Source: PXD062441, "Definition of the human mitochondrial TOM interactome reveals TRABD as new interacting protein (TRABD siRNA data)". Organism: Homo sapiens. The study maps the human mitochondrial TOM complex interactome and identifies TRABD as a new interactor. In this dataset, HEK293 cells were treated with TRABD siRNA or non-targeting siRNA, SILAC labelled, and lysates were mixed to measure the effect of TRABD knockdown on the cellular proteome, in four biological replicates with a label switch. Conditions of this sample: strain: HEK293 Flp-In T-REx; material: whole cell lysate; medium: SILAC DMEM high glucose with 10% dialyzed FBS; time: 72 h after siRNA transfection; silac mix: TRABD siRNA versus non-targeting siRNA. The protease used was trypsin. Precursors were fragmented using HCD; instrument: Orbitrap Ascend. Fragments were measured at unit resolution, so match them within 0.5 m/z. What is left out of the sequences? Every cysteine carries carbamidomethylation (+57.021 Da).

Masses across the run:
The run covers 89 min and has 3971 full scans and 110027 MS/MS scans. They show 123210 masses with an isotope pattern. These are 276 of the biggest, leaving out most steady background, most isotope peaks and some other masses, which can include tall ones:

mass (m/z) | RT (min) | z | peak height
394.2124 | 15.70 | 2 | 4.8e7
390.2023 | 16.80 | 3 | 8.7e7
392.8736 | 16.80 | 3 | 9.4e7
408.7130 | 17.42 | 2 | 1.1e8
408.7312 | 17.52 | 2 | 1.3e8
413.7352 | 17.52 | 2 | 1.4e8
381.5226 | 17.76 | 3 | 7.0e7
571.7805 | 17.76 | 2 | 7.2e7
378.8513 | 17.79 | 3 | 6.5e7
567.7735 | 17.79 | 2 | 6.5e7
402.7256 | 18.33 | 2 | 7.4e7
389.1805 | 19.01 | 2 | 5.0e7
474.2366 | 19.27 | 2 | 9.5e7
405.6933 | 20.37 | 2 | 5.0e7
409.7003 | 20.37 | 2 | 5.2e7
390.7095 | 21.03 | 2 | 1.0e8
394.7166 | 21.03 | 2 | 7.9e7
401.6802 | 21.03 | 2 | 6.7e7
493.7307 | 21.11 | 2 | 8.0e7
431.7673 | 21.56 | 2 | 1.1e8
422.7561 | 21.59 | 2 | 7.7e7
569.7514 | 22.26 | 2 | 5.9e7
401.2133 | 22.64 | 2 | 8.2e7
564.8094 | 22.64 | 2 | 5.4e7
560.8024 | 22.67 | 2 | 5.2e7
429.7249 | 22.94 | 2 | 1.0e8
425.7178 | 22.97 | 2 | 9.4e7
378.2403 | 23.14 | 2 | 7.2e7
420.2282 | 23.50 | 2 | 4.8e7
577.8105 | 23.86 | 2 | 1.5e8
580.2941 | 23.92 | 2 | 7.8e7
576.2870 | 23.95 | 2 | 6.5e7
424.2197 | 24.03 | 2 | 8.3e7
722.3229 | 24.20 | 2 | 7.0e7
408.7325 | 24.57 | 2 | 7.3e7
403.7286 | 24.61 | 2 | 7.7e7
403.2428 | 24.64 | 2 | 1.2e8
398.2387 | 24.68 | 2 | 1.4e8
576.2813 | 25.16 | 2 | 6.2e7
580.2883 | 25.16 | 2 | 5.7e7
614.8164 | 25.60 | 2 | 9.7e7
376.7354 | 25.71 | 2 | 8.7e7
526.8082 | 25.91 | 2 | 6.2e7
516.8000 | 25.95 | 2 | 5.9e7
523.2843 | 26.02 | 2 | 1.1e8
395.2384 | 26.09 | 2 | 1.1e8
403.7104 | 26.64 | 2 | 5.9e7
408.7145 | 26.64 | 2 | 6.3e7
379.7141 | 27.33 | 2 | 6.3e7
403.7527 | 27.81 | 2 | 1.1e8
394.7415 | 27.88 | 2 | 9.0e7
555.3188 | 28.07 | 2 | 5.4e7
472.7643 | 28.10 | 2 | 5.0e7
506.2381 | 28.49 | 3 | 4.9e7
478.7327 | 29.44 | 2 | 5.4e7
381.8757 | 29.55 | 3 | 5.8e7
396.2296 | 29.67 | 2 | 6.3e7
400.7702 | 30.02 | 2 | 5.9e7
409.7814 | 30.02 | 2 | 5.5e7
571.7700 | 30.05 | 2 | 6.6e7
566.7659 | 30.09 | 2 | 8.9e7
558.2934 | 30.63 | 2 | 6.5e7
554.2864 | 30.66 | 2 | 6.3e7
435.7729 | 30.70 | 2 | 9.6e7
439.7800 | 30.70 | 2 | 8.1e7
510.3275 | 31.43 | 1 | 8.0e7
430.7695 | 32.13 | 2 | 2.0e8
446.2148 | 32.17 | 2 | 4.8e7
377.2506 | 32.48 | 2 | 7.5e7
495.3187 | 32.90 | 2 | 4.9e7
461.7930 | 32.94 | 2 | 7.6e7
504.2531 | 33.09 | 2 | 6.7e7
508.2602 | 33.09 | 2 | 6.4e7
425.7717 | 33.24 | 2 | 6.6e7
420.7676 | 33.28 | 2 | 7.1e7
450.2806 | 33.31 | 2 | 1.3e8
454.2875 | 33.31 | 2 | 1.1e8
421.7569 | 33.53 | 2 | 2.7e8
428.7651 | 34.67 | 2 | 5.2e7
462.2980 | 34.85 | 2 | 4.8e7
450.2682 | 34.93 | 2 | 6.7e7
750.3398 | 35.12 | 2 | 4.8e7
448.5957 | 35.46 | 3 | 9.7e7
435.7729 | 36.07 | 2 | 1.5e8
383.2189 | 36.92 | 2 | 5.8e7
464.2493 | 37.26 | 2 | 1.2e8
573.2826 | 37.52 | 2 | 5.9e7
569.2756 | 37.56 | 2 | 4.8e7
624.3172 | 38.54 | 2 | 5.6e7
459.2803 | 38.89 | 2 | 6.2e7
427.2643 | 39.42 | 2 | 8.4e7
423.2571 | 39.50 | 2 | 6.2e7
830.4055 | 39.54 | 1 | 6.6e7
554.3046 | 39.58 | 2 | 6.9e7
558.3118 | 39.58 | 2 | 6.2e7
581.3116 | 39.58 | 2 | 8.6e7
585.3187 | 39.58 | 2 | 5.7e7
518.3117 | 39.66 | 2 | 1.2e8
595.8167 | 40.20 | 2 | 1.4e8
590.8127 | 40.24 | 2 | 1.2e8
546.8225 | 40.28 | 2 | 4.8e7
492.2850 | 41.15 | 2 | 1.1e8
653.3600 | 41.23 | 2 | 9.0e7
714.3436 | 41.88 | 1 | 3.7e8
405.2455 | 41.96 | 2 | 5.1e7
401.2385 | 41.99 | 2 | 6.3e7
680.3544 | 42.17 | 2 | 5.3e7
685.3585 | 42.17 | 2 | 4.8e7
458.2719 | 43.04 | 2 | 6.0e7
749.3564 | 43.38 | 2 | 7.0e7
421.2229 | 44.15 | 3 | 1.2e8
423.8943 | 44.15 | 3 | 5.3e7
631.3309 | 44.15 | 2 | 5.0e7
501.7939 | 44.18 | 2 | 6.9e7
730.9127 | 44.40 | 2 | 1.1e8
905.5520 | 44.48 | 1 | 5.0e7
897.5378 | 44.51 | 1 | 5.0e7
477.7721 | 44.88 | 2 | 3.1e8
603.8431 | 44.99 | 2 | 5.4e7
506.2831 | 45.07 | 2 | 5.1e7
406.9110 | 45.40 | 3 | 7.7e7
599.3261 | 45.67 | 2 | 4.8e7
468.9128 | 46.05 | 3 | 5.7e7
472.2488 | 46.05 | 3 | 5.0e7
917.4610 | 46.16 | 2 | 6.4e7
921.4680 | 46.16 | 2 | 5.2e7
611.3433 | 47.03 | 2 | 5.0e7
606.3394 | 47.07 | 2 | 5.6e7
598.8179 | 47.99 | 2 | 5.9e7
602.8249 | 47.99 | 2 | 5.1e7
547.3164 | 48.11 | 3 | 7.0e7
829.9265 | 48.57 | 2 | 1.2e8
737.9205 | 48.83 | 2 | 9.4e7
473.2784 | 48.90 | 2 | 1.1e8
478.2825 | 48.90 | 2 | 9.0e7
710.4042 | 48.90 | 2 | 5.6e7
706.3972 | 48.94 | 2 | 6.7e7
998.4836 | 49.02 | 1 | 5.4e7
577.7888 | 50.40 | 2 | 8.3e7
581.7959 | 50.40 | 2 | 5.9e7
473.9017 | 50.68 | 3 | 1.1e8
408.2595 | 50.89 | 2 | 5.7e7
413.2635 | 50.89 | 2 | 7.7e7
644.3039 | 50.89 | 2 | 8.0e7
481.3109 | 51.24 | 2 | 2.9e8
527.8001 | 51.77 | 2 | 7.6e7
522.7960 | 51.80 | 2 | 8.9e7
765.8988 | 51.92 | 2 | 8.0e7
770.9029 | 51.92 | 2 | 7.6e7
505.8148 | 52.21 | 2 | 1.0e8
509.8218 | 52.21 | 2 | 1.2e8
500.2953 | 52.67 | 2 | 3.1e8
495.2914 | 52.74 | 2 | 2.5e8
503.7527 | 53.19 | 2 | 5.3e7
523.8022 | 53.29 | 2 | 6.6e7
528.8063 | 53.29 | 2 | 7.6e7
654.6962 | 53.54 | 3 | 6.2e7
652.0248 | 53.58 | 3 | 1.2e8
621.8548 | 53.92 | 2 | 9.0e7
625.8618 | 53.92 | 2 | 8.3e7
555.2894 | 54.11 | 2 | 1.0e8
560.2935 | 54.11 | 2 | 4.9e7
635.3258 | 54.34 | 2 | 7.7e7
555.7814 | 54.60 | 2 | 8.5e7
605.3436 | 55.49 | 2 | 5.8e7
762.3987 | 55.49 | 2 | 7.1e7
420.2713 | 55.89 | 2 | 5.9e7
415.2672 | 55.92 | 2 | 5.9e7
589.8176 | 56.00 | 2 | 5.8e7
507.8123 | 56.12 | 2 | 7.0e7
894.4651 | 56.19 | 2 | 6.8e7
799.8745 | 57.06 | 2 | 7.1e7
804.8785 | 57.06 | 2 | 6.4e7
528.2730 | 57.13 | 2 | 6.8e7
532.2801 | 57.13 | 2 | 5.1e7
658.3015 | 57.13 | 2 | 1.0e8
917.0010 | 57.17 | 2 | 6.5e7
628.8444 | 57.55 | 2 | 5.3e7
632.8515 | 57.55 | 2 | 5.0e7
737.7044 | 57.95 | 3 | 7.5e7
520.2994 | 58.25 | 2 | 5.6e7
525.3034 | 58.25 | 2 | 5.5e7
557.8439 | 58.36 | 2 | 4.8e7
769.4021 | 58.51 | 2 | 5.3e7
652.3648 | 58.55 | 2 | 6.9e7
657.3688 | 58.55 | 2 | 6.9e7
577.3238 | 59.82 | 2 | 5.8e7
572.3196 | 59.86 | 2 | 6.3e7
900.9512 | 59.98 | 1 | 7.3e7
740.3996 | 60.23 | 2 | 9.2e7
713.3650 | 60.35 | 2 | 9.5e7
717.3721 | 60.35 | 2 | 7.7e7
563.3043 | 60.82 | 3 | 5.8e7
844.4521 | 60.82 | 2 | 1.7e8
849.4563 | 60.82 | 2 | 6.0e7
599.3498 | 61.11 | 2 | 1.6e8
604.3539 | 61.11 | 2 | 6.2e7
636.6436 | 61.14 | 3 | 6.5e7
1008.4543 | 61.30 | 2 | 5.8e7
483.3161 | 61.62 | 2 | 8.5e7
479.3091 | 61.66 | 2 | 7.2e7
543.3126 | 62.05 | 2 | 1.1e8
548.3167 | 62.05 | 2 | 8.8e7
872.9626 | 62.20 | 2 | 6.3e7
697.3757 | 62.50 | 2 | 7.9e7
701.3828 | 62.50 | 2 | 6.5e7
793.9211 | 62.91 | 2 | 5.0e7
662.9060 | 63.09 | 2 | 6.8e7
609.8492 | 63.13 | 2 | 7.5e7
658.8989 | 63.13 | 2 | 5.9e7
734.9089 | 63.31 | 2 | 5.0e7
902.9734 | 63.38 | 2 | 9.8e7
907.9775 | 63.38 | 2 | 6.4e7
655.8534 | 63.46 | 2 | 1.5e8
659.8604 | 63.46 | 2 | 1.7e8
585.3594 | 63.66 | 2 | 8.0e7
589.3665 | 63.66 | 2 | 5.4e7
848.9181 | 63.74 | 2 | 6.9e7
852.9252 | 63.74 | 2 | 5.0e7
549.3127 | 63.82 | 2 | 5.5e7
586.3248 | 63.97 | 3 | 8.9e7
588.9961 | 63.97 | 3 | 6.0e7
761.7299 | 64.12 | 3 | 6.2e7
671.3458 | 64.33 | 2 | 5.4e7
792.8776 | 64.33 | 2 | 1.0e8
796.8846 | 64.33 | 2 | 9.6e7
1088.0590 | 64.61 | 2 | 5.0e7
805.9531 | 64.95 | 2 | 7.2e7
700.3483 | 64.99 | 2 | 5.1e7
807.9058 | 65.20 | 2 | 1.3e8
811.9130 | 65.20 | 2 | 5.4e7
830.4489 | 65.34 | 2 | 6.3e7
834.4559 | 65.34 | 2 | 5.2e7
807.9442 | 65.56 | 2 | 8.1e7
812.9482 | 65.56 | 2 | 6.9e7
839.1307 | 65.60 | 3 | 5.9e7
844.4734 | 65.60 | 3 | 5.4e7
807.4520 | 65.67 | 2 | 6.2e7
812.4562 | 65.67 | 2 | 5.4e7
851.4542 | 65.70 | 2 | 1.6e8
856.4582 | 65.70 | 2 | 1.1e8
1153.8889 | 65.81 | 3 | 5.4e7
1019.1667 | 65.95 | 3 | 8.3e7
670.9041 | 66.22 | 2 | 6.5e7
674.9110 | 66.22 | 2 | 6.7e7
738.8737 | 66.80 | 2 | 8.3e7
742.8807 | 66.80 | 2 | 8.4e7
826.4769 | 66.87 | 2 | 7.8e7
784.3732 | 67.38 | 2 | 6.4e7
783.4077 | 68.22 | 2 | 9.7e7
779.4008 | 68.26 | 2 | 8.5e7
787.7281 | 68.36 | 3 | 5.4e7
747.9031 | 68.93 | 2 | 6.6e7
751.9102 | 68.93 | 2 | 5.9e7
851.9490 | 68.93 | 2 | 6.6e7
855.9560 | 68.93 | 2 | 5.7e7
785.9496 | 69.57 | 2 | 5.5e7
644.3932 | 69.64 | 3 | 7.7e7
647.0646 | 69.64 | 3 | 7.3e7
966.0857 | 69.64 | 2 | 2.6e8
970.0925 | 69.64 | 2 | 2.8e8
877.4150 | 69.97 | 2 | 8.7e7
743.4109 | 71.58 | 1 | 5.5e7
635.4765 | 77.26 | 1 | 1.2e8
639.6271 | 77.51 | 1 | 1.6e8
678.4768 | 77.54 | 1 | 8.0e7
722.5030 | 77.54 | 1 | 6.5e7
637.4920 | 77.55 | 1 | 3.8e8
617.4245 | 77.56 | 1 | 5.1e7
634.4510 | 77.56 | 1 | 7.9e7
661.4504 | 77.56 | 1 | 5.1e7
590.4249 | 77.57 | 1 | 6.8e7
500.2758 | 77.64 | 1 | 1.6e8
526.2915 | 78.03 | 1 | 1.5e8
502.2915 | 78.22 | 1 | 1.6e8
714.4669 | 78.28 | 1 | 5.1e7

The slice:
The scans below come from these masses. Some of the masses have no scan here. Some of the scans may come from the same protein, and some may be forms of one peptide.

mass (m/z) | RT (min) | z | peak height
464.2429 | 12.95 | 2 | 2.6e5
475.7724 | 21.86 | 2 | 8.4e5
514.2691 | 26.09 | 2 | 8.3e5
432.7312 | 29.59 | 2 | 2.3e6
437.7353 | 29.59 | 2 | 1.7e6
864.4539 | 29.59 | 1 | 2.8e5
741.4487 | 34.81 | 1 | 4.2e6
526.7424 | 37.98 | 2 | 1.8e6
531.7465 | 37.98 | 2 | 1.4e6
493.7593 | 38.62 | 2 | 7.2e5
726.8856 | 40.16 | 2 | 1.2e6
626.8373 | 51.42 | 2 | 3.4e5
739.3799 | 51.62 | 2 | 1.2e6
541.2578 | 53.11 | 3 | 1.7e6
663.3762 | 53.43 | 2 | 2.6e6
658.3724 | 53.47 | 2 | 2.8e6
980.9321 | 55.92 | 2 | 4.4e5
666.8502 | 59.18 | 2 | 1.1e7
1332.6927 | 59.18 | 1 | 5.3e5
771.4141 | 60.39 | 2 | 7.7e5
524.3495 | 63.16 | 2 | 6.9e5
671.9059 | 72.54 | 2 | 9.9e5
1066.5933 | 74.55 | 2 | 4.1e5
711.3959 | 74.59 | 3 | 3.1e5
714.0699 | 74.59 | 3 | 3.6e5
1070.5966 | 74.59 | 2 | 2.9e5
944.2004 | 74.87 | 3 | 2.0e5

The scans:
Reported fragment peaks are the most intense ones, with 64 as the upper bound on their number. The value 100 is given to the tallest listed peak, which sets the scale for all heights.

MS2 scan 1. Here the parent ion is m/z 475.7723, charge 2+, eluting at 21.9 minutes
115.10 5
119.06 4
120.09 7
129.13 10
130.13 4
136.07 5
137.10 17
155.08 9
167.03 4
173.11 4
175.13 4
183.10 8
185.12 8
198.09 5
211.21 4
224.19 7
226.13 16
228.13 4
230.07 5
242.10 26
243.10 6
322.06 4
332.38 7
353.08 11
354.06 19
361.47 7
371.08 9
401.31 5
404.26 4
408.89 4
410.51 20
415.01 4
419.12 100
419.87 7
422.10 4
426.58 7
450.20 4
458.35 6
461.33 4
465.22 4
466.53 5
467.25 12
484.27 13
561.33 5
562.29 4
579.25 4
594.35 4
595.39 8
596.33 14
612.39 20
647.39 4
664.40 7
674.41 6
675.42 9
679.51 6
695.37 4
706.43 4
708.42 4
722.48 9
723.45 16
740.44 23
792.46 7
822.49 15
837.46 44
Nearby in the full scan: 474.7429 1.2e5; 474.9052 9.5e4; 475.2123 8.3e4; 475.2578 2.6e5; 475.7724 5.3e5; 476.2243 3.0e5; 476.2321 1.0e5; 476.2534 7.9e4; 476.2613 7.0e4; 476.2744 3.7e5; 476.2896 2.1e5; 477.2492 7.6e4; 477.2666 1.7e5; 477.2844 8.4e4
What each peak is: y1 +K[Label:13C(6)15N(2)] (155.08); y2 +S (242.10); y4 +LE (484.27); y5 +Q (612.39); y6 +Q (740.44); y7 +P (837.46); y7^2 (419.12); b2 +IP (211.21); y1-H2O (137.10); y2-H2O (224.19); y5-H2O (594.35); y5-NH3 (595.39); y6-H2O (722.48); y6-NH3 (723.45); b4-NH3 (450.20); a2 (183.10); y3 or y6^2 (371.08)
Top hit: IPQQLESK[Label:13C(6)15N(2)]
Estimated confidence: 0.99

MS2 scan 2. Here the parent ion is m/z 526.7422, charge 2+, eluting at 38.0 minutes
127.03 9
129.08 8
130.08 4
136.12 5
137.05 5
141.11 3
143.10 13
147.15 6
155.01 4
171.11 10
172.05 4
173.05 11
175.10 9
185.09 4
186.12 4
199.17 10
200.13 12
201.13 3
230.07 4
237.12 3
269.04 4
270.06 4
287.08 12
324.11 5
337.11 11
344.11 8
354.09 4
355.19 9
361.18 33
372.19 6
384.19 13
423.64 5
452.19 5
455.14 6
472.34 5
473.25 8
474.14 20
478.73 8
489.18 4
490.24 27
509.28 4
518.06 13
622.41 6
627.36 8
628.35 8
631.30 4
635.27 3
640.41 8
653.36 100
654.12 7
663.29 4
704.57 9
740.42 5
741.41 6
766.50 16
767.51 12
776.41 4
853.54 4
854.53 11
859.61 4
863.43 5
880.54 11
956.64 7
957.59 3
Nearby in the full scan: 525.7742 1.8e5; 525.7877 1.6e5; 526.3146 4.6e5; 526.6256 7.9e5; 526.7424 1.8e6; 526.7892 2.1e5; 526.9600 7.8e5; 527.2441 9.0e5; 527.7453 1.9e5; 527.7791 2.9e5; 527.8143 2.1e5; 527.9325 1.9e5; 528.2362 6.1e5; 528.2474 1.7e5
What each peak is: y1 +R (175.10); y2 +W (361.18); y3 +E (490.24); y4 +Y (653.36); y5 +I (766.50); y5^2 (384.19); y6 +N (880.54); b2 +GD (173.05); b3 +N (287.08); y2-NH3 (344.11); y3-NH3 (473.25); y4-H2O (635.27); y6-NH3 (863.43); b2-H2O (155.01); b3-H2O (269.04); a4 (372.19); precursor-H2O^2 (518.06); Imm-Y (136.12)
Top hit: GDNIYEWR
Estimated confidence: 0.99

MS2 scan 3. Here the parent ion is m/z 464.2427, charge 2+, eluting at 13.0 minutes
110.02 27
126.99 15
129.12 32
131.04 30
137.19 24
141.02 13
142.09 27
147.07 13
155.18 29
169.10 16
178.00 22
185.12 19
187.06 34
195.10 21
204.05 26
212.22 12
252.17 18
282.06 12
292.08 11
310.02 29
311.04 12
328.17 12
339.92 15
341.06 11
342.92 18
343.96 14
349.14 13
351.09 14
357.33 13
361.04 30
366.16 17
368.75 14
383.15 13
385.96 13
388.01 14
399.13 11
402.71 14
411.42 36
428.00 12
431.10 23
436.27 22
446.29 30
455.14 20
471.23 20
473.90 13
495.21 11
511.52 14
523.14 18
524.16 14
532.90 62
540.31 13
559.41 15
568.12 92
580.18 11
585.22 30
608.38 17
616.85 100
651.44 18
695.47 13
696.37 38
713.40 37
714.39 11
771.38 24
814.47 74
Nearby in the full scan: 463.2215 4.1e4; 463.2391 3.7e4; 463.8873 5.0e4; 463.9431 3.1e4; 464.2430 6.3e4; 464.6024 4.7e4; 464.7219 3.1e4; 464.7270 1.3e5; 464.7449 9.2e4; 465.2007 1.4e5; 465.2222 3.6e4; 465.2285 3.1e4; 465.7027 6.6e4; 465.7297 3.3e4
What each peak is: y1 +K[Label:13C(6)15N(2)] (155.18); y4 +NAM (471.23); y5 +N (585.22); y6 +Q (713.40); y7 +T (814.47); y1-H2O (137.19); y6-NH3 (696.37); a2 (187.06); y3 or y6^2 (357.33); y6 iso1 (714.39)
Top hit: ITQNNAMK[Label:13C(6)15N(2)]
Estimated confidence: 0.99

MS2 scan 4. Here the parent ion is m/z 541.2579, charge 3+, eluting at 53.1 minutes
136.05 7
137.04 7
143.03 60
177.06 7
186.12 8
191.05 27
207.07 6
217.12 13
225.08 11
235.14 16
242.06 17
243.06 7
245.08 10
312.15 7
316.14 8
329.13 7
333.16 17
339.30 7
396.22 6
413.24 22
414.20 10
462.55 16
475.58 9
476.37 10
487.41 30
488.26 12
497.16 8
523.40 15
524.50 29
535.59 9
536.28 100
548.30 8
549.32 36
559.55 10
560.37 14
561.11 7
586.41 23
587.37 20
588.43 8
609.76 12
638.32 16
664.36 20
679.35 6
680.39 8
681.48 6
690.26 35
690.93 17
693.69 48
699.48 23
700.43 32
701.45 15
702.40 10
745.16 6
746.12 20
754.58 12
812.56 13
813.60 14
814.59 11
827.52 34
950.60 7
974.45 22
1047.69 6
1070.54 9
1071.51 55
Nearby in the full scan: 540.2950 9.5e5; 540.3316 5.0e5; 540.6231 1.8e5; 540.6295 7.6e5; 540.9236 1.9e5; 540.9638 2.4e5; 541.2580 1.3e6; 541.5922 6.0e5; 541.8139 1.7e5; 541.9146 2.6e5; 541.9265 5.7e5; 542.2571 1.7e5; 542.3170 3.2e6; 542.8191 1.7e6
What each peak is: y2 +MR[Label:13C(6)15N(4)] (316.14); y3 +P (413.24); y3^2 (207.07); y4 +K[Label:13C(6)15N(2)] (549.32); y5 +D (664.36); y6 +Y (827.52); y7 +F (974.45); y7^2 (487.41); y8 +P (1071.51); y8^2 (536.28); y9^2 +F (609.76); y10^2 +G (638.32); y3-NH3 (396.22); b3-H2O (329.13); a2 (191.05); precursor-H2O^3 (535.59); Imm-Y (136.05)
Top hit: SMQGFPFYDK[Label:13C(6)15N(2)]PMR[Label:13C(6)15N(4)]
Estimated confidence: 0.99

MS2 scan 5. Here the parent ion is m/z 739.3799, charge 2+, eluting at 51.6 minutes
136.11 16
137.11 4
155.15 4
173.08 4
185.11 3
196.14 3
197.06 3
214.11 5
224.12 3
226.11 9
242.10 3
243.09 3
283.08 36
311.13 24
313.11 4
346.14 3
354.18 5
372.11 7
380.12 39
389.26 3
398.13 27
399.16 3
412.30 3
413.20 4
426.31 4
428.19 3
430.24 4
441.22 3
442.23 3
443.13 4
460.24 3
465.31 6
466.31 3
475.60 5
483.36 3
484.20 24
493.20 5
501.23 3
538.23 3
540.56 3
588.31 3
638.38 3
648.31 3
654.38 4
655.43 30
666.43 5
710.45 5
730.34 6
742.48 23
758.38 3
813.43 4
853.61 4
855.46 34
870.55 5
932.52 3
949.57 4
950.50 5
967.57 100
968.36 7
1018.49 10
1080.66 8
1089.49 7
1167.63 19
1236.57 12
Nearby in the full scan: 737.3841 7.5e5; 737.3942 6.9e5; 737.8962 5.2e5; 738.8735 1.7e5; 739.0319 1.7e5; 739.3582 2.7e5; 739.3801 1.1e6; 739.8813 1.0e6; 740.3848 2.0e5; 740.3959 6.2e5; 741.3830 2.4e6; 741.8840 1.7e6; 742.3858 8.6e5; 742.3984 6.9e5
What each peak is: y1 +K[Label:13C(6)15N(2)] (155.15); y3 +QF (430.24); y5 +PQ (655.43); y6 +S (742.48); y7 +Q (870.55); y8 +P (967.57); y8^2 (484.20); y9 +L (1080.66); y10 +S (1167.63); b2 +FY (311.13); b3 +S (398.13); y3-H2O (412.30); y3-NH3 (413.20); y5-NH3 (638.38); y8-H2O (949.57); y8-NH3 (950.50); b3-H2O (380.12); b4-H2O (493.20); a2 (283.08); a4 (483.36); Imm-Y (136.11); b3 iso1 (399.16)
Top hit: FYSLPQSPQQFK[Label:13C(6)15N(2)]
Estimated confidence: 0.99

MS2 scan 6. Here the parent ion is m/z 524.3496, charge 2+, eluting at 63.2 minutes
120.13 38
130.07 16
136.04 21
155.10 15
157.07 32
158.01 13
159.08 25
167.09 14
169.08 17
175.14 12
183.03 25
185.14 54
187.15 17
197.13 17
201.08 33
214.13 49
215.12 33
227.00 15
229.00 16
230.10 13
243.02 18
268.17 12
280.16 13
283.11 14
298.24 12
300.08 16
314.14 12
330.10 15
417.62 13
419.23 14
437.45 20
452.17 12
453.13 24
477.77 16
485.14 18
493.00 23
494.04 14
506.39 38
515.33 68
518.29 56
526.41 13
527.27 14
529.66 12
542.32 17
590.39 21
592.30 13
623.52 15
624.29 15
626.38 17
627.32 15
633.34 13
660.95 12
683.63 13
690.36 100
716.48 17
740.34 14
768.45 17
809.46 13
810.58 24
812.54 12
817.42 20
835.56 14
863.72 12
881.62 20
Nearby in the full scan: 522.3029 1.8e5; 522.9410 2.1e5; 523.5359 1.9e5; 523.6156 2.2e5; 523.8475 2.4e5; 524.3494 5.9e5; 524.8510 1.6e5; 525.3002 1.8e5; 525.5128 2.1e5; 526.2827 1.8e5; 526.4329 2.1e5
What each peak is: y1 +R[Label:13C(6)15N(4)] (185.14); y4 +PLF (542.32); y6 +LL (768.45); y7 +L (881.62); b2 +R[Label:13C(6)15N(4)]L (280.16); b4 +LL (506.39); b6 +PL (716.48); b7 +F (863.72); y1-H2O (167.09); y2-H2O (314.14); precursor-H2O^2 (515.33); Imm-F (120.13)
Top hit: R[Label:13C(6)15N(4)]LLLPLFR[Label:13C(6)15N(4)]
Estimated confidence: 0.99

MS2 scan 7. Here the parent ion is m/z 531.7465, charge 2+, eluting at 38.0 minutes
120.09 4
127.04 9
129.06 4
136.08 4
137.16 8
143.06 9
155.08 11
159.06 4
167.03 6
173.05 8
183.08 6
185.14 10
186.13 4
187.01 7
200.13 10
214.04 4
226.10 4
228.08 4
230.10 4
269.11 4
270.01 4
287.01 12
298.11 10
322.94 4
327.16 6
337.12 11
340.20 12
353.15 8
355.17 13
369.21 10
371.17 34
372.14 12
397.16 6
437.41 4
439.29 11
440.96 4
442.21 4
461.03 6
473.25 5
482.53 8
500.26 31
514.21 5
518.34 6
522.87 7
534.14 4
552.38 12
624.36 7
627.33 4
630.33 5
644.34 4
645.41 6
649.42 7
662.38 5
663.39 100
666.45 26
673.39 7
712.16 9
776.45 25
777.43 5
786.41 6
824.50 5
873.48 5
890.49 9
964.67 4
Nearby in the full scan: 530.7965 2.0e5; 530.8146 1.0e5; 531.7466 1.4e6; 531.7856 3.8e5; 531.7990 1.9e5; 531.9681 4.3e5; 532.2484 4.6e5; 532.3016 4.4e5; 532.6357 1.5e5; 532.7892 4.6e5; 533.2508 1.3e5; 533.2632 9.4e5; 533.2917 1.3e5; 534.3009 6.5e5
Against scan 2, this peptide measures about 10.01 Da heavier. Shared peaks include scan 2's b2 and b3. Moved by the same mass: scan 2's y1 to 185.14, y2 to 371.17, y3 to 500.26, y4 to 663.39, y5 to 776.45.
What each peak is: y1 +R[Label:13C(6)15N(4)] (185.14); y2 +W (371.17); y3 +E (500.26); y4 +Y (663.39); y5 +I (776.45); y6 +N (890.49); b2 +GD (173.05); b3 +N (287.01); y2-H2O (353.15); y4-H2O (645.41); y6-NH3 (873.48); b2-H2O (155.08); b3-H2O (269.11); precursor-H2O^2 (522.87); Imm-Y (136.08); Imm-W (159.06); y2 iso1 (372.14); y5 iso1 (777.43)
Top hit: GDNIYEWR[Label:13C(6)15N(4)]
Estimated confidence: 0.99

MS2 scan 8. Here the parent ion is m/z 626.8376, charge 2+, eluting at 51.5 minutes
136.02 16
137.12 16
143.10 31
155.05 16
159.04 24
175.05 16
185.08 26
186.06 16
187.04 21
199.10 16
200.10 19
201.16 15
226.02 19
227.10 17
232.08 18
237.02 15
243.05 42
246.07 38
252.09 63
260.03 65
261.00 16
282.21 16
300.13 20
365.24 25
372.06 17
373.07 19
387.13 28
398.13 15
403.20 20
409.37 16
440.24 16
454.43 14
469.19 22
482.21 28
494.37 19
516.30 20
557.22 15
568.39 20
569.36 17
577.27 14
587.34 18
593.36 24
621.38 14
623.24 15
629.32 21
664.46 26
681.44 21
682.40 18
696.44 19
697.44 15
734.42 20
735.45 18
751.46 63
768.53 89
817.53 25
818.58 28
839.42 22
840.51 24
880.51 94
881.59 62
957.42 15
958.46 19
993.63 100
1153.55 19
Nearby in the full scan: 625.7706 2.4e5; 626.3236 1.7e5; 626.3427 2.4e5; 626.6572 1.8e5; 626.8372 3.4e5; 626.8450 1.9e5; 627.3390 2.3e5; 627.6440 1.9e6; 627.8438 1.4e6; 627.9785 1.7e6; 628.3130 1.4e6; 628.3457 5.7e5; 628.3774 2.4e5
What each peak is: y1 +K[Label:13C(6)15N(2)] (155.05); y2 +P (252.09); y3 +L (365.24); y4 +E (494.37); y5 +V (593.36); y6 +A (664.46); y7 +S (751.46); y8 +E (880.51); y9 +L (993.63); y10 +C (1153.55); y10^2 (577.27); b2 +VC (260.03); b3 +L (373.07); y1-H2O (137.12); y7-NH3 (734.42); a2 (232.08); y8 iso1 (881.59)
Top hit: VCLESAVELPK[Label:13C(6)15N(2)]
Estimated confidence: 0.99

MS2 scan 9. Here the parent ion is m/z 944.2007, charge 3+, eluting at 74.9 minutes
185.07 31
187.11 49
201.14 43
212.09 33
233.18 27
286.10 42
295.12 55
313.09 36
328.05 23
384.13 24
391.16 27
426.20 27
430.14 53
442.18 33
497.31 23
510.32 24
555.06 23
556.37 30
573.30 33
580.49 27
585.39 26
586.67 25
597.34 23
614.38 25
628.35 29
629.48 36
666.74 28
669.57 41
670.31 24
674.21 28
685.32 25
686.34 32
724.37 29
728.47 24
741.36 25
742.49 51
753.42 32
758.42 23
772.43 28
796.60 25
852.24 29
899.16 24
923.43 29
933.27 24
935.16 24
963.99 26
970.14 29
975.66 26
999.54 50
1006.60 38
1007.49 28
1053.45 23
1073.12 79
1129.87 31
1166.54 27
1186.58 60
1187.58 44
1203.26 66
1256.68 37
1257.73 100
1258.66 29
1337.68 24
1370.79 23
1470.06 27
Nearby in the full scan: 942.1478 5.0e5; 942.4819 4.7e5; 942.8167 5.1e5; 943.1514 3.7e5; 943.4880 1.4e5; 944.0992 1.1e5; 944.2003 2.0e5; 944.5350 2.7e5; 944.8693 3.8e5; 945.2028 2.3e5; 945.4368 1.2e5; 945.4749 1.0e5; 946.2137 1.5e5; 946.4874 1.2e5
What each peak is: y3 +TQK[Label:13C(6)15N(2)] (384.13); y4 +L (497.31); y11 (1257.73); y11^2 (629.48); y12 +I (1370.79); y17^2 (963.99); y18^2 +A (999.54); y18^3 (666.74); y19^2 +F (1073.12); y20^2 +I (1129.87); y20^3 (753.42); y21^2 +F (1203.26); b2 +NP (212.09); b3 +T (313.09); b4 +L (426.20); b5 +F (573.30); b6 +I (686.34); b3-H2O (295.12); y11 iso1 (1258.66)
Top hit: NPTLFIFAENDVVIPLK[Label:13C(6)15N(2)]DVSLLTQK[Label:13C(6)15N(2)]
Estimated confidence: 0.99

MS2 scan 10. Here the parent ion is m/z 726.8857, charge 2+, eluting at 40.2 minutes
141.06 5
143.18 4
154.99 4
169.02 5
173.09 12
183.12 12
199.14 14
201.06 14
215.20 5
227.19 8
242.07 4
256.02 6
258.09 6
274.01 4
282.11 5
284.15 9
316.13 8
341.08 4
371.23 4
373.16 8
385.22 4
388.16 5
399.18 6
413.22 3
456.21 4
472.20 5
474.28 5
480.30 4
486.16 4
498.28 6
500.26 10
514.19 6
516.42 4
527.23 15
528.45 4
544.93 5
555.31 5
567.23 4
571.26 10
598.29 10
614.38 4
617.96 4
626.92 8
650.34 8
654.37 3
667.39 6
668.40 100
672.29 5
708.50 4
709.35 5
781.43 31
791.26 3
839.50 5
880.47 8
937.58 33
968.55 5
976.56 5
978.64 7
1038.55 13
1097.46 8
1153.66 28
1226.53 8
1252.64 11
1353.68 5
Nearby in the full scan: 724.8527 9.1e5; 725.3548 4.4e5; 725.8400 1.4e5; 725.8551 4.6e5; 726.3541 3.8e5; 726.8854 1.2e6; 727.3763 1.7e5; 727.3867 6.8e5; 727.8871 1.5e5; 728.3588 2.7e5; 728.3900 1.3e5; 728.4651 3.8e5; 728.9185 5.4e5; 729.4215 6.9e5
What each peak is: y1 +K[Label:13C(6)15N(2)] (154.99); y2 +E (284.15); y3 +E (413.22); y4 +S (500.26); y5 +A (571.26); y6 +P (668.40); y7 +I (781.43); y8 +V (880.47); y9 +G (937.58); y10 +T (1038.55); y11 +D (1153.66); y12 +V (1252.64); y12^2 (626.92); y13 +T (1353.68); b2 +VT (201.06); b7 (672.29); y6-H2O (650.34); b2-H2O (183.12); b3-H2O (282.11); b5-H2O (498.28); b6-H2O (555.31); b7-H2O (654.37); a2 (173.09)
Top hit: VTVDTGVIPASEEK[Label:13C(6)15N(2)]
Estimated confidence: 0.99

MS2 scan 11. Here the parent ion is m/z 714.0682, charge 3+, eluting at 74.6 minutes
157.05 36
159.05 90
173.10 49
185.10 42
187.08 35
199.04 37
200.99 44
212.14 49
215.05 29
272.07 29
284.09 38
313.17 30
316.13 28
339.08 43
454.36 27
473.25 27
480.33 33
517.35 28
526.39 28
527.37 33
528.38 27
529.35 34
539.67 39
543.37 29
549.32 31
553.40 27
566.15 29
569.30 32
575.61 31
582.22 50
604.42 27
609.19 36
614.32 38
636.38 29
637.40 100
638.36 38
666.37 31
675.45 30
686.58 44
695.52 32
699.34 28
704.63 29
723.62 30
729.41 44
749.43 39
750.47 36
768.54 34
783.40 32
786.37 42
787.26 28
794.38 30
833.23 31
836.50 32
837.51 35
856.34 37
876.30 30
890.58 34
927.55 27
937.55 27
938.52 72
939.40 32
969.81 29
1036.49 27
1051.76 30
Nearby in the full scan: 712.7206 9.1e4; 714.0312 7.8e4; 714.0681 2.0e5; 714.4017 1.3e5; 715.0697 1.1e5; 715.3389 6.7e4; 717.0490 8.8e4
What each peak is: y2 +GK[Label:13C(6)15N(2)] (212.14); y6 (637.40); y7 +L (750.47); y8 +S (837.51); y9 +T (938.52); y10 +L (1051.76); y10^2 (526.39); y17^2 (856.34); b2 +SV (187.08); b3 +E (316.13); b5 +NL (543.37); b6 +A (614.32); b8 +TA (786.37); y10-H2O^2 (517.35); y14-H2O^2 (704.63); a2 (159.05); y6 iso1 (638.36); b8 iso1 (787.26); y9 iso1 (939.40)
Top hit: SVENLATATTTLTSLAQLLGK[Label:13C(6)15N(2)]
Estimated confidence: 0.99

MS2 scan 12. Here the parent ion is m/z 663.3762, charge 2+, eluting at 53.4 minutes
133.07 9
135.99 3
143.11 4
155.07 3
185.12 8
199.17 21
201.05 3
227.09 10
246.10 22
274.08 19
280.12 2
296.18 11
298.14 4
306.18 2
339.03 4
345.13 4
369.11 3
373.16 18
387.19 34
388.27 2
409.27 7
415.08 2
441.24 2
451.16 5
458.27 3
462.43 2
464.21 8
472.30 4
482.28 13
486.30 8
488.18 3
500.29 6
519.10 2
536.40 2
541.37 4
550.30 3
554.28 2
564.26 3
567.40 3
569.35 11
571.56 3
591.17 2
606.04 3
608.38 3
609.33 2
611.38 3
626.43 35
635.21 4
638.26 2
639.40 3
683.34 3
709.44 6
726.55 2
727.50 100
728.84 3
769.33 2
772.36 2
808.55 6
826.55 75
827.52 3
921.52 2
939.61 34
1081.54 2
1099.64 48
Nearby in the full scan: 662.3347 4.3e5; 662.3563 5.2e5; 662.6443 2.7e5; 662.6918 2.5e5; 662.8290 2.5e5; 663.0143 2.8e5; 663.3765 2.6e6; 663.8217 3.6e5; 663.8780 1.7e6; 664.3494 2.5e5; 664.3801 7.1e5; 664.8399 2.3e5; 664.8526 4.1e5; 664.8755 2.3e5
What each peak is: y1 +R[Label:13C(6)15N(4)] (185.12); y2 +I (298.14); y5 +SPS (569.35); y6 +G (626.43); y7 +T (727.50); y8 +V (826.55); y9 +L (939.61); y10 +C (1099.64); y10^2 (550.30); b2 +LI (227.09); b3 +C (387.19); b4 +L (500.29); y4-H2O (464.21); y6-H2O (608.38); y7-H2O (709.44); y8-H2O (808.55); y9-H2O (921.52); y10-H2O (1081.54); a2 (199.17); a4 (472.30); y4 or b4-H2O (482.28); b3 iso1 (388.27); y8 iso1 (827.52)
Top hit: LICLVTGSPSIR[Label:13C(6)15N(4)]
Estimated confidence: 0.99

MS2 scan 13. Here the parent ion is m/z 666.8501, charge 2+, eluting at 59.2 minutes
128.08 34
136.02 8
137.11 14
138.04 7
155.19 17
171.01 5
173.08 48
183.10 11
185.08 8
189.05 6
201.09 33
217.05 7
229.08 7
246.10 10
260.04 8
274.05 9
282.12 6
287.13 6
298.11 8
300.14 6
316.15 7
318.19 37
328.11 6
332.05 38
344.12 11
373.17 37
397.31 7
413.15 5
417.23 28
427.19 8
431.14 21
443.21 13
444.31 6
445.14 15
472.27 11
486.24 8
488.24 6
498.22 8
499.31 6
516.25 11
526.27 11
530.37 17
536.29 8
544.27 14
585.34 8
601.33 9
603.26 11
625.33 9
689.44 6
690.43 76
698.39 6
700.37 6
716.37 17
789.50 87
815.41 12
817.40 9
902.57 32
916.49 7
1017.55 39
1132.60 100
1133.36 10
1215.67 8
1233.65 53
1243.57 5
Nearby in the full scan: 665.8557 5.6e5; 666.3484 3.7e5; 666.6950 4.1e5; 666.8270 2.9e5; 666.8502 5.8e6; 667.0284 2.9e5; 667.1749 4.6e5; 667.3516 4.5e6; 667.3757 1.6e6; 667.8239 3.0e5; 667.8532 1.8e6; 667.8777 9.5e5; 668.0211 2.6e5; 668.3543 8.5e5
What each peak is: y1 +K[Label:13C(6)15N(2)] (155.19); y2 +Y (318.19); y3 +V (417.23); y4 +L (530.37); y5 +C (690.43); y6 +V (789.50); y7 +L (902.57); y8 +D (1017.55); y9 +D (1132.60); y10 +T (1233.65); b2 +VT (201.09); b3 +D (316.15); b4 +D (431.14); b5 +L (544.27); b8 +VCL (916.49); y1-H2O (137.11); y2-H2O (300.14); y10-H2O (1215.67); b2-H2O (183.10); b3-H2O (298.11); b4-H2O (413.15); b5-H2O (526.27); b6-H2O (625.33); a2 (173.08); a5 (516.25); Imm-Y (136.02)
Top hit: VTDDLVCLVYK[Label:13C(6)15N(2)]
Estimated confidence: 0.99

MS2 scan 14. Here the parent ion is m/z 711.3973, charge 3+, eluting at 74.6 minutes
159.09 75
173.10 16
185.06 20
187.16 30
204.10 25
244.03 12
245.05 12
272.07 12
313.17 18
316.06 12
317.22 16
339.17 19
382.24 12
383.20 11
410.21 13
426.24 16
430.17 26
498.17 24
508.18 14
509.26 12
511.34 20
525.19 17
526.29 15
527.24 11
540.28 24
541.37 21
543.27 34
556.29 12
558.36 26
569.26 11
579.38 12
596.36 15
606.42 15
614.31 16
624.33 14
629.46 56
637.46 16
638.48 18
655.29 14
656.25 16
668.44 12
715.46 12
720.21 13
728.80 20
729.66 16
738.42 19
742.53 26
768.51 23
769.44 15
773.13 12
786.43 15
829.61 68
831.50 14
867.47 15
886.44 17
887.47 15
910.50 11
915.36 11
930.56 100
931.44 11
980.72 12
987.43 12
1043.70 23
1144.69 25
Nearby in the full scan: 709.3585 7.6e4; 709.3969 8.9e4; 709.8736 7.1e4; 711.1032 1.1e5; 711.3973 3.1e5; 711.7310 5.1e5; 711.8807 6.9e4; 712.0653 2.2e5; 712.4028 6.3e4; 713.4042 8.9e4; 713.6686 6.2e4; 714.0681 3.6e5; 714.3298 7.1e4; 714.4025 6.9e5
Compared with scan 11, the neutral mass is about 8.01 Da lighter. Shared peaks include that scan's b2, b3, b5, b6 and b8. Moved by the same mass: that scan's y2 to 204.10, y6 to 629.46, y7 to 742.53, y8 to 829.61, y9 to 930.56.
What each peak is: y2 +GK (204.10); y3 +L (317.22); y5 +QL (558.36); y6 +A (629.46); y7 +L (742.53); y8 +S (829.61); y9 +T (930.56); y10 +L (1043.70); y11 +T (1144.69); b2 +SV (187.16); b3 +E (316.06); b4 +N (430.17); b5 +L (543.27); b6 +A (614.31); b7 +T (715.46); b8 +A (786.43); b6-H2O (596.36); a2 (159.09); y9 iso1 (931.44)
Top hit: SVENLATATTTLTSLAQLLGK
Estimated confidence: 0.99

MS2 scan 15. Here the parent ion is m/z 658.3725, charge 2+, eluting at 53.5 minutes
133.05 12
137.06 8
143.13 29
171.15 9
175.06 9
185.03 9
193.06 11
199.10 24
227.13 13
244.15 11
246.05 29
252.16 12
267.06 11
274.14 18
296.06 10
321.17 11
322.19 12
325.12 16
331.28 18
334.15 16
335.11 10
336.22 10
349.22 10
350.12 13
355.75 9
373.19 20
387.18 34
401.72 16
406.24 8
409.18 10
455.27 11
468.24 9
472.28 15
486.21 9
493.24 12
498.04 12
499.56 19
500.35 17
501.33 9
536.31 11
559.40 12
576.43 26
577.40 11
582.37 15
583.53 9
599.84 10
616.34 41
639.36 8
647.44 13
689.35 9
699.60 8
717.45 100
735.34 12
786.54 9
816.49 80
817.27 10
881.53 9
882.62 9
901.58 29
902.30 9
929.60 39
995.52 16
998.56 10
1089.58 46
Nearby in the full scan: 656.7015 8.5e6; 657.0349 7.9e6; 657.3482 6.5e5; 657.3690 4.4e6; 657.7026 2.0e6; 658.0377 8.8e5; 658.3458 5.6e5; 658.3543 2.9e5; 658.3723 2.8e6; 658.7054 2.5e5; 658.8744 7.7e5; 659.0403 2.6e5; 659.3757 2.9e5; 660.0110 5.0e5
Compared with scan 12, the neutral mass is about 10.01 Da lighter. Recurring here: scan 12's b2 and b3. Moved by the same mass: scan 12's y1 to 175.06, y5 to 559.40, y6 to 616.34, y7 to 717.45, y8 to 816.49.
What each peak is: y1 +R (175.06); y4 +PSI (472.28); y5 +S (559.40); y6 +G (616.34); y7 +T (717.45); y8 +V (816.49); y9 +L (929.60); y10 +C (1089.58); b2 +LI (227.13); b3 +C (387.18); y4-NH3 (455.27); a2 (199.10)
Top hit: LICLVTGSPSIR
Estimated confidence: 0.99

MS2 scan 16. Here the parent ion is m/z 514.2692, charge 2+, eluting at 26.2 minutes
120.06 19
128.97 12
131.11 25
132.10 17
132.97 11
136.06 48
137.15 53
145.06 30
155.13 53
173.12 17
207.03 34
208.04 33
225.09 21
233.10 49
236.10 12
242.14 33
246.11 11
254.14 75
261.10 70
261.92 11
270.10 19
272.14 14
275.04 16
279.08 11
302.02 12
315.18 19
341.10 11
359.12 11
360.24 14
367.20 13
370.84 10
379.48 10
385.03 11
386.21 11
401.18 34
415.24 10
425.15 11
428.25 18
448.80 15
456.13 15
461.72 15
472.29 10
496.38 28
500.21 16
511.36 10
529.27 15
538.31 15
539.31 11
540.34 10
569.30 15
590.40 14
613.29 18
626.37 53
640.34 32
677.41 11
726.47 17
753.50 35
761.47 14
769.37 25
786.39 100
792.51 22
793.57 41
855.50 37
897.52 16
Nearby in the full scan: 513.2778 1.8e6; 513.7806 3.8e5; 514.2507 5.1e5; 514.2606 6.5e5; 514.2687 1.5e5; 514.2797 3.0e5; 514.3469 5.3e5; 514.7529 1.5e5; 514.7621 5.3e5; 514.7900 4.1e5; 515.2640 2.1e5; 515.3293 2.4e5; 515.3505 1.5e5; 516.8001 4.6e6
What each peak is: y1 +K[Label:13C(6)15N(2)] (155.13); y2 +C (315.18); y4 +NA (500.21); y5 +L (613.29); y6 +L (726.47); y7 +E (855.50); y7^2 (428.25); b2 +TA (173.12); b3 +E (302.02); b4 +L (415.24); y1-H2O (137.15); a2 (145.06)
Top hit: TAELLNACK[Label:13C(6)15N(2)]
Estimated confidence: 0.90

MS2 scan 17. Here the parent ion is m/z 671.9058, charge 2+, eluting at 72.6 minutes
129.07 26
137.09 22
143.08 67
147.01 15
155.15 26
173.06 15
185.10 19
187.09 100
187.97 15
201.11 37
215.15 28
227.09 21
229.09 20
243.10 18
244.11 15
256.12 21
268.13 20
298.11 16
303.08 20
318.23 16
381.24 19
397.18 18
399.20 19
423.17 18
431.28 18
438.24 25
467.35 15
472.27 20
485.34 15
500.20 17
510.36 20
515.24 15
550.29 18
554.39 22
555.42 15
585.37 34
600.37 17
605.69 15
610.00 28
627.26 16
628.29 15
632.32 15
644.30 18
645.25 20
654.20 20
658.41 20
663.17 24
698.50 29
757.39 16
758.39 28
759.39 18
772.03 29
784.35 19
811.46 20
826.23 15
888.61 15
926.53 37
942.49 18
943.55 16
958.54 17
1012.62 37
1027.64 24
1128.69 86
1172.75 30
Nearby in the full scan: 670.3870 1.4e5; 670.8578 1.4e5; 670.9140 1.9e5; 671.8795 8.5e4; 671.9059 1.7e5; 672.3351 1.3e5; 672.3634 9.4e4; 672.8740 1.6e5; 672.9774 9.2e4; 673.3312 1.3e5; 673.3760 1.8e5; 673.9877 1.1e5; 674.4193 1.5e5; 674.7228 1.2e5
What each peak is: y1 +K[Label:13C(6)15N(2)] (155.15); y2 +L (268.13); y3 +L (381.24); y4 +G (438.24); y5 +F (585.37); y6 +L (698.50); y7 +I (811.46); y8 +D (926.53); y9 +T (1027.64); y10 +T (1128.69); b2 +TL (215.15); b6 (645.25); b7 +L (758.39); y1-H2O (137.09); b3-H2O (298.11); b4-H2O (399.20); b6-H2O (627.26); a2 (187.09); precursor-H2O^2 (663.17)
Top hit: TLTTDILFGLLK[Label:13C(6)15N(2)]
Estimated confidence: 0.99

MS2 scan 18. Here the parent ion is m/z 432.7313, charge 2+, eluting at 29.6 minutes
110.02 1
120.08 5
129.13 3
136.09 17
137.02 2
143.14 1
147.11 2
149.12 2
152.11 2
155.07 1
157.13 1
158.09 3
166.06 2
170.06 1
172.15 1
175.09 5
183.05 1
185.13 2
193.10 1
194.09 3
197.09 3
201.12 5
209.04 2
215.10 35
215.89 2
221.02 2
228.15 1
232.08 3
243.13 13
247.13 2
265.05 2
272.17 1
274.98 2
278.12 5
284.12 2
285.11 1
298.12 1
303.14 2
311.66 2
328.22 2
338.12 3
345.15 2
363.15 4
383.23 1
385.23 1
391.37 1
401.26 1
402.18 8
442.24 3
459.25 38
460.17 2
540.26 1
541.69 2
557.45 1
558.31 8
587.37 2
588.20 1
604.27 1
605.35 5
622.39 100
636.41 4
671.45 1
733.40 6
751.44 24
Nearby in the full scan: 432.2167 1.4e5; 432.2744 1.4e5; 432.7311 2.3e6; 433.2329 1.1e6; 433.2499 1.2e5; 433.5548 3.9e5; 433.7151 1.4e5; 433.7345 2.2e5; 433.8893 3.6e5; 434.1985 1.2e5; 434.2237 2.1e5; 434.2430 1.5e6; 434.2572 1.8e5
What each peak is: y1 +R (175.09); y2 +G (232.08); y3 +L (345.15); y4 +G (402.18); y5 +G (459.25); y6 +Y (622.39); y6^2 (311.66); y7 +E (751.44); b2 +LE (243.13); y1-NH3 (158.09); y5-NH3 (442.24); y7-H2O (733.40); a2 (215.10); Imm-Y (136.09); y5 iso1 (460.17)
Top hit: LEYGGLGR
Estimated confidence: 0.99

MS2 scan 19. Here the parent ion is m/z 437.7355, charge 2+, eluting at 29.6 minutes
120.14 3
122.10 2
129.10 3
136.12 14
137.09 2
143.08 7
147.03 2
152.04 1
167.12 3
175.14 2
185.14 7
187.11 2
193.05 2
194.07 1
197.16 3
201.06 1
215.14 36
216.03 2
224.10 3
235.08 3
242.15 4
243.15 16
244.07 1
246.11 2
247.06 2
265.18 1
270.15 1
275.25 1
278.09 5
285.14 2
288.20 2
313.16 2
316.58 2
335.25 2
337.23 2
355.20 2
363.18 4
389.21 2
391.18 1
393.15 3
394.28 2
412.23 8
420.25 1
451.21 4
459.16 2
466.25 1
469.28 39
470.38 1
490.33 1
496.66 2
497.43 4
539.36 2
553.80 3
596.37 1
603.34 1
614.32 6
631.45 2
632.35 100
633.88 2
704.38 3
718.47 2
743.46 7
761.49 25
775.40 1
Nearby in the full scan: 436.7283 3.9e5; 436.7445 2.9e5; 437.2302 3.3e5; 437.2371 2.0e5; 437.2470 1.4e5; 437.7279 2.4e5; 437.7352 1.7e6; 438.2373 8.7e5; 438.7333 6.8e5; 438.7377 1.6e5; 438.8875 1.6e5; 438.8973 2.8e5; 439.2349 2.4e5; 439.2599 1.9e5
Relative to scan 18, the neutral mass is about 10.01 Da heavier. The peaks in common include that scan's b2. Moved by the same mass: that scan's y1 to 185.14, y2 to 242.15, y3 to 355.20, y4 to 412.23, y5 to 469.28.
What each peak is: y1 +R[Label:13C(6)15N(4)] (185.14); y2 +G (242.15); y3 +L (355.20); y4 +G (412.23); y5 +G (469.28); y6 +Y (632.35); y7 +E (761.49); b2 +LE (243.15); y1-H2O (167.12); y2-H2O (224.10); y3-H2O (337.23); y6-H2O (614.32); y7-H2O (743.46); a2 (215.14); Imm-Y (136.12); y5 iso1 (470.38)
Top hit: LEYGGLGR[Label:13C(6)15N(4)]
Estimated confidence: 0.99

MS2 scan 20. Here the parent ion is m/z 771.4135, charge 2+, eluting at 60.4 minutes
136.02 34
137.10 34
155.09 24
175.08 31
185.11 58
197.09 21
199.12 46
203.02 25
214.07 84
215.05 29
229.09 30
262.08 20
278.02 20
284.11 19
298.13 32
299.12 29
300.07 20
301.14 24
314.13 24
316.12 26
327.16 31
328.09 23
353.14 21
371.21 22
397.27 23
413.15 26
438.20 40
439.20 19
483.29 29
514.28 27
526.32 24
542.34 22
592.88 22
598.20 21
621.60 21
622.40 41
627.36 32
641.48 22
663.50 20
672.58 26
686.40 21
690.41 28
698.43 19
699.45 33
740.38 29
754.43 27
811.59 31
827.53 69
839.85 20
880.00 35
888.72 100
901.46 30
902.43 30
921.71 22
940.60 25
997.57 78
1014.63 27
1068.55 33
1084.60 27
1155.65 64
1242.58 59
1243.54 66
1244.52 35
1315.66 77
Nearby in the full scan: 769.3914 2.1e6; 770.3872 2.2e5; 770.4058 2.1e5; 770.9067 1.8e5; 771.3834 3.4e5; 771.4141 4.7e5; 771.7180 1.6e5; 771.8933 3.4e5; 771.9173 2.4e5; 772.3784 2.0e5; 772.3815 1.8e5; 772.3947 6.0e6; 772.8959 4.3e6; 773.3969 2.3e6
What each peak is: y1 +R[Label:13C(6)15N(4)] (185.11); y2 +E (314.13); y4 +AE (514.28); y5 +L (627.36); y6 +L (740.38); y7 +S (827.53); y8 +L (940.60); y9 +G (997.57); y10 +A (1068.55); y11 +S (1155.65); y12 +C (1315.66); a2 (199.12)
Top hit: IICSAGLSLLAEER[Label:13C(6)15N(4)]
Estimated confidence: 0.99

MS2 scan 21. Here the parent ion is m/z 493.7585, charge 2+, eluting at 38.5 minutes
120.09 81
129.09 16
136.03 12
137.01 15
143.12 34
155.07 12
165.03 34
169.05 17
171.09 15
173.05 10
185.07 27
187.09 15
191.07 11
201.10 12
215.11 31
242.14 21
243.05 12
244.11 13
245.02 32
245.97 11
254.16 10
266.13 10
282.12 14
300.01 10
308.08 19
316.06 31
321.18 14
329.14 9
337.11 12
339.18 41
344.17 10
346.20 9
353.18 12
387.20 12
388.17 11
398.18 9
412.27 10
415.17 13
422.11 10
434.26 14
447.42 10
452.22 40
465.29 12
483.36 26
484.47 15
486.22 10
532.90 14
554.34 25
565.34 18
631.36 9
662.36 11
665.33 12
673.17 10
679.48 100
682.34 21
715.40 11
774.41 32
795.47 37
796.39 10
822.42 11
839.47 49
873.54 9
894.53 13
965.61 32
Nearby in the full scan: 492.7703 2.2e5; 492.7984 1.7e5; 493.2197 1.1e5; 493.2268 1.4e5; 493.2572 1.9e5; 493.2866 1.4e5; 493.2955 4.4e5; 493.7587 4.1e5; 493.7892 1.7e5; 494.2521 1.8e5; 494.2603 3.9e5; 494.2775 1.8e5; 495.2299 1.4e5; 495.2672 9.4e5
What each peak is: y1 +R[Label:13C(6)15N(4)] (185.07); y2 +P (282.12); y3 +G (339.18); y4 +I (452.22); y5 +L (565.34); y6 +N (679.48); y7 +C (839.47); b2 +FC (308.08); b3 +N (422.11); y3-H2O (321.18); y6-NH3 (662.36); y7-NH3 (822.42); b5-NH3 (631.36)
Top hit: FCNLIGPR[Label:13C(6)15N(4)]
Estimated confidence: 0.99

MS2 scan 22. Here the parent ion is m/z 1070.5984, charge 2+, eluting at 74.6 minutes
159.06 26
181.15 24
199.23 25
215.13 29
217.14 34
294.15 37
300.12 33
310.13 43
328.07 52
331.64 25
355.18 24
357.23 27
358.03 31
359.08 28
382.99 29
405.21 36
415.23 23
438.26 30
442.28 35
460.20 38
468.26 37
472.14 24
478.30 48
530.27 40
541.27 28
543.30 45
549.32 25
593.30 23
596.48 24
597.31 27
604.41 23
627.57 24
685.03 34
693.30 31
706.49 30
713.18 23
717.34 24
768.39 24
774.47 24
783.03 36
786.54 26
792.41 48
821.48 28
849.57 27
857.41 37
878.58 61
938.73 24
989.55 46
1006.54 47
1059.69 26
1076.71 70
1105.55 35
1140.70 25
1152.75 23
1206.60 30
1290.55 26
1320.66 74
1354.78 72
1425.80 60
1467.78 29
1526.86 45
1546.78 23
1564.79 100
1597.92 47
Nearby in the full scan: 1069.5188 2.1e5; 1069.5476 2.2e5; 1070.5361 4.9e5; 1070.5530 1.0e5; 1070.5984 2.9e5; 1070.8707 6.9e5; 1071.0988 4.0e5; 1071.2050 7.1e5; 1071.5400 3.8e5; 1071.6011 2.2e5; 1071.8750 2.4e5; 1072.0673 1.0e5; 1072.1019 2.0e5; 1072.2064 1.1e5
Same neutral mass as scan 11, in a different charge state and at about the same time. The peaks in common include that scan's b5, b8 and y9.
What each peak is: y4 (438.26); y9 (938.73); y11 +TL (1152.75); y12^2 +T (627.57); y13 +T (1354.78); y14 +A (1425.80); y15 +T (1526.86); y16 +A (1597.92); b5 (543.30); b8 +ATA (786.54); y5-NH3 (549.32); b6-NH3 (597.31); b8-H2O (768.39); a2 (159.06); a16 (1546.78)
Top hit: SVENLATATTTLTSLAQLLGK[Label:13C(6)15N(2)]
Estimated confidence: 0.90

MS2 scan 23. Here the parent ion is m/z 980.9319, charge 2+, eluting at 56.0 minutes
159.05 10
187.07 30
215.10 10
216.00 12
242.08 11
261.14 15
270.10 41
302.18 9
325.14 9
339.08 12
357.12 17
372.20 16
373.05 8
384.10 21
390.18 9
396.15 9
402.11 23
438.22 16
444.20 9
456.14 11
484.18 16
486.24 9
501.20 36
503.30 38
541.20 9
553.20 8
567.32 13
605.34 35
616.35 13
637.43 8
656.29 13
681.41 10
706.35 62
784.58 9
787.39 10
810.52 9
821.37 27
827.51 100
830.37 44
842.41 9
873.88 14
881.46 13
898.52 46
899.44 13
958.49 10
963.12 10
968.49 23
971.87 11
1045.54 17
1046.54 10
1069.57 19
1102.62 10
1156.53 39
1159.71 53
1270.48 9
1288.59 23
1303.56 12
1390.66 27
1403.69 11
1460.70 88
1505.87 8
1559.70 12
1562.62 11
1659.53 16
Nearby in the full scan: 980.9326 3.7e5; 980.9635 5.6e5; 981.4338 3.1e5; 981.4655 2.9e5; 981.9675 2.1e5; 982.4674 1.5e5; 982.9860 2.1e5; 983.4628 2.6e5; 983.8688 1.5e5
What each peak is: y4 (605.34); y5 +T (706.35); y6 +D (821.37); y7 +F (968.49); y8 +T (1069.57); y9 +S (1156.53); y10 +F (1303.56); y11 +S (1390.66); y13 +GD (1562.62); y14^2 +P (830.37); y15^2 +S (873.88); b2 +TL (215.10); b3 +S (302.18); b5 +PG (456.14); b5-H2O (438.22); b8-H2O (787.39); a2 (187.07); precursor-H2O^2 (971.87)
Top hit: TLSPGDSFSTFDTPYCR[Label:13C(6)15N(4)]
Estimated confidence: 0.99

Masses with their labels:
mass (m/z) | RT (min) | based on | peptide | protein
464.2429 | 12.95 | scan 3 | ITQNNAMK[Label:13C(6)15N(2)] | SNRPA
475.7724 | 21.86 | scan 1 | IPQQLESK[Label:13C(6)15N(2)] | EIF5B
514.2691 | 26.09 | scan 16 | TAELLNACK[Label:13C(6)15N(2)] | DARS2
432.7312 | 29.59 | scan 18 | LEYGGLGR | CMBL
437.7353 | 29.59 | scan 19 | LEYGGLGR[Label:13C(6)15N(4)] | CMBL
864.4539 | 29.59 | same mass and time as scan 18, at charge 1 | LEYGGLGR | CMBL
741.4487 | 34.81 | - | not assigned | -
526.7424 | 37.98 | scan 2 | GDNIYEWR | UBE2E1 (or a close relative)
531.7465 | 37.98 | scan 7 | GDNIYEWR[Label:13C(6)15N(4)] | UBE2E1 (or a close relative)
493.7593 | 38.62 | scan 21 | FCNLIGPR[Label:13C(6)15N(4)] | DHX40
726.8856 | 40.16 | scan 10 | VTVDTGVIPASEEK[Label:13C(6)15N(2)] | EIF5B
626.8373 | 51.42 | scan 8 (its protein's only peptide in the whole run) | VCLESAVELPK[Label:13C(6)15N(2)] | BRCC3 (rests on one peptide)
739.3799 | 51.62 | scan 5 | FYSLPQSPQQFK[Label:13C(6)15N(2)] | DARS2
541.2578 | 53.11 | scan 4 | SMQGFPFYDK[Label:13C(6)15N(2)]PMR[Label:13C(6)15N(4)] | SNRPA
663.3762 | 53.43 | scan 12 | LICLVTGSPSIR[Label:13C(6)15N(4)] | DARS2
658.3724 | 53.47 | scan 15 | LICLVTGSPSIR | DARS2
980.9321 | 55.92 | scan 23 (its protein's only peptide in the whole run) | TLSPGDSFSTFDTPYCR[Label:13C(6)15N(4)] | NIT2 (rests on one peptide)
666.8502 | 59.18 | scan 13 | VTDDLVCLVYK[Label:13C(6)15N(2)] | SRP9
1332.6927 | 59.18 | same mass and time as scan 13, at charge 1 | VTDDLVCLVYK[Label:13C(6)15N(2)] | SRP9
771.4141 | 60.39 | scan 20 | IICSAGLSLLAEER[Label:13C(6)15N(4)] | NTMT1
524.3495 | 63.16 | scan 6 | R[Label:13C(6)15N(4)]LLLPLFR[Label:13C(6)15N(4)] | NTMT1
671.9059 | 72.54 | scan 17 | TLTTDILFGLLK[Label:13C(6)15N(2)] | DHX40
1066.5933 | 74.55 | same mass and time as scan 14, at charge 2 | SVENLATATTTLTSLAQLLGK | PIGS
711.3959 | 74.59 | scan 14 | SVENLATATTTLTSLAQLLGK | PIGS
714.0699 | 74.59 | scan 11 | SVENLATATTTLTSLAQLLGK[Label:13C(6)15N(2)] | PIGS
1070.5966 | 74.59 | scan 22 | SVENLATATTTLTSLAQLLGK[Label:13C(6)15N(2)] | PIGS
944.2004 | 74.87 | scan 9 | NPTLFIFAENDVVIPLK[Label:13C(6)15N(2)]DVSLLTQK[Label:13C(6)15N(2)] | CMBL

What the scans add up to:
- Scans 1 and 10: 2 peptides of Eukaryotic translation initiation factor 5B (EIF5B, O60841). These scans cover residues 285-298 and 454-461 of its 1220 residues.
- Scans 3 and 4: 2 peptides of U1 small nuclear ribonucleoprotein A (SNRPA, P09012). These scans cover residues 71-83 and 269-276 of its 282 residues.
- Scans 5, 12, 15 and 16: 3 peptides of Aspartate--tRNA ligase, mitochondrial (DARS2, Q6PI48). These scans cover residues 145-153, 236-247 and 588-599 of its 645 residues.
- Scans 6 and 20: 2 peptides of N-terminal Xaa-Pro-Lys N-methyltransferase 1 (NTMT1, Q9BV86). These scans cover residues 78-85 and 193-206 of its 223 residues.
- Scans 9, 18 and 19: 2 peptides of Carboxymethylenebutenolidase homolog (CMBL, Q96DG6). These scans cover residues 16-23 and 169-193 of its 245 residues.
- Scans 17 and 21: 2 peptides of Probable ATP-dependent RNA helicase DHX40 (DHX40, Q8IX18). These scans cover residues 179-190 and 241-248 of its 779 residues.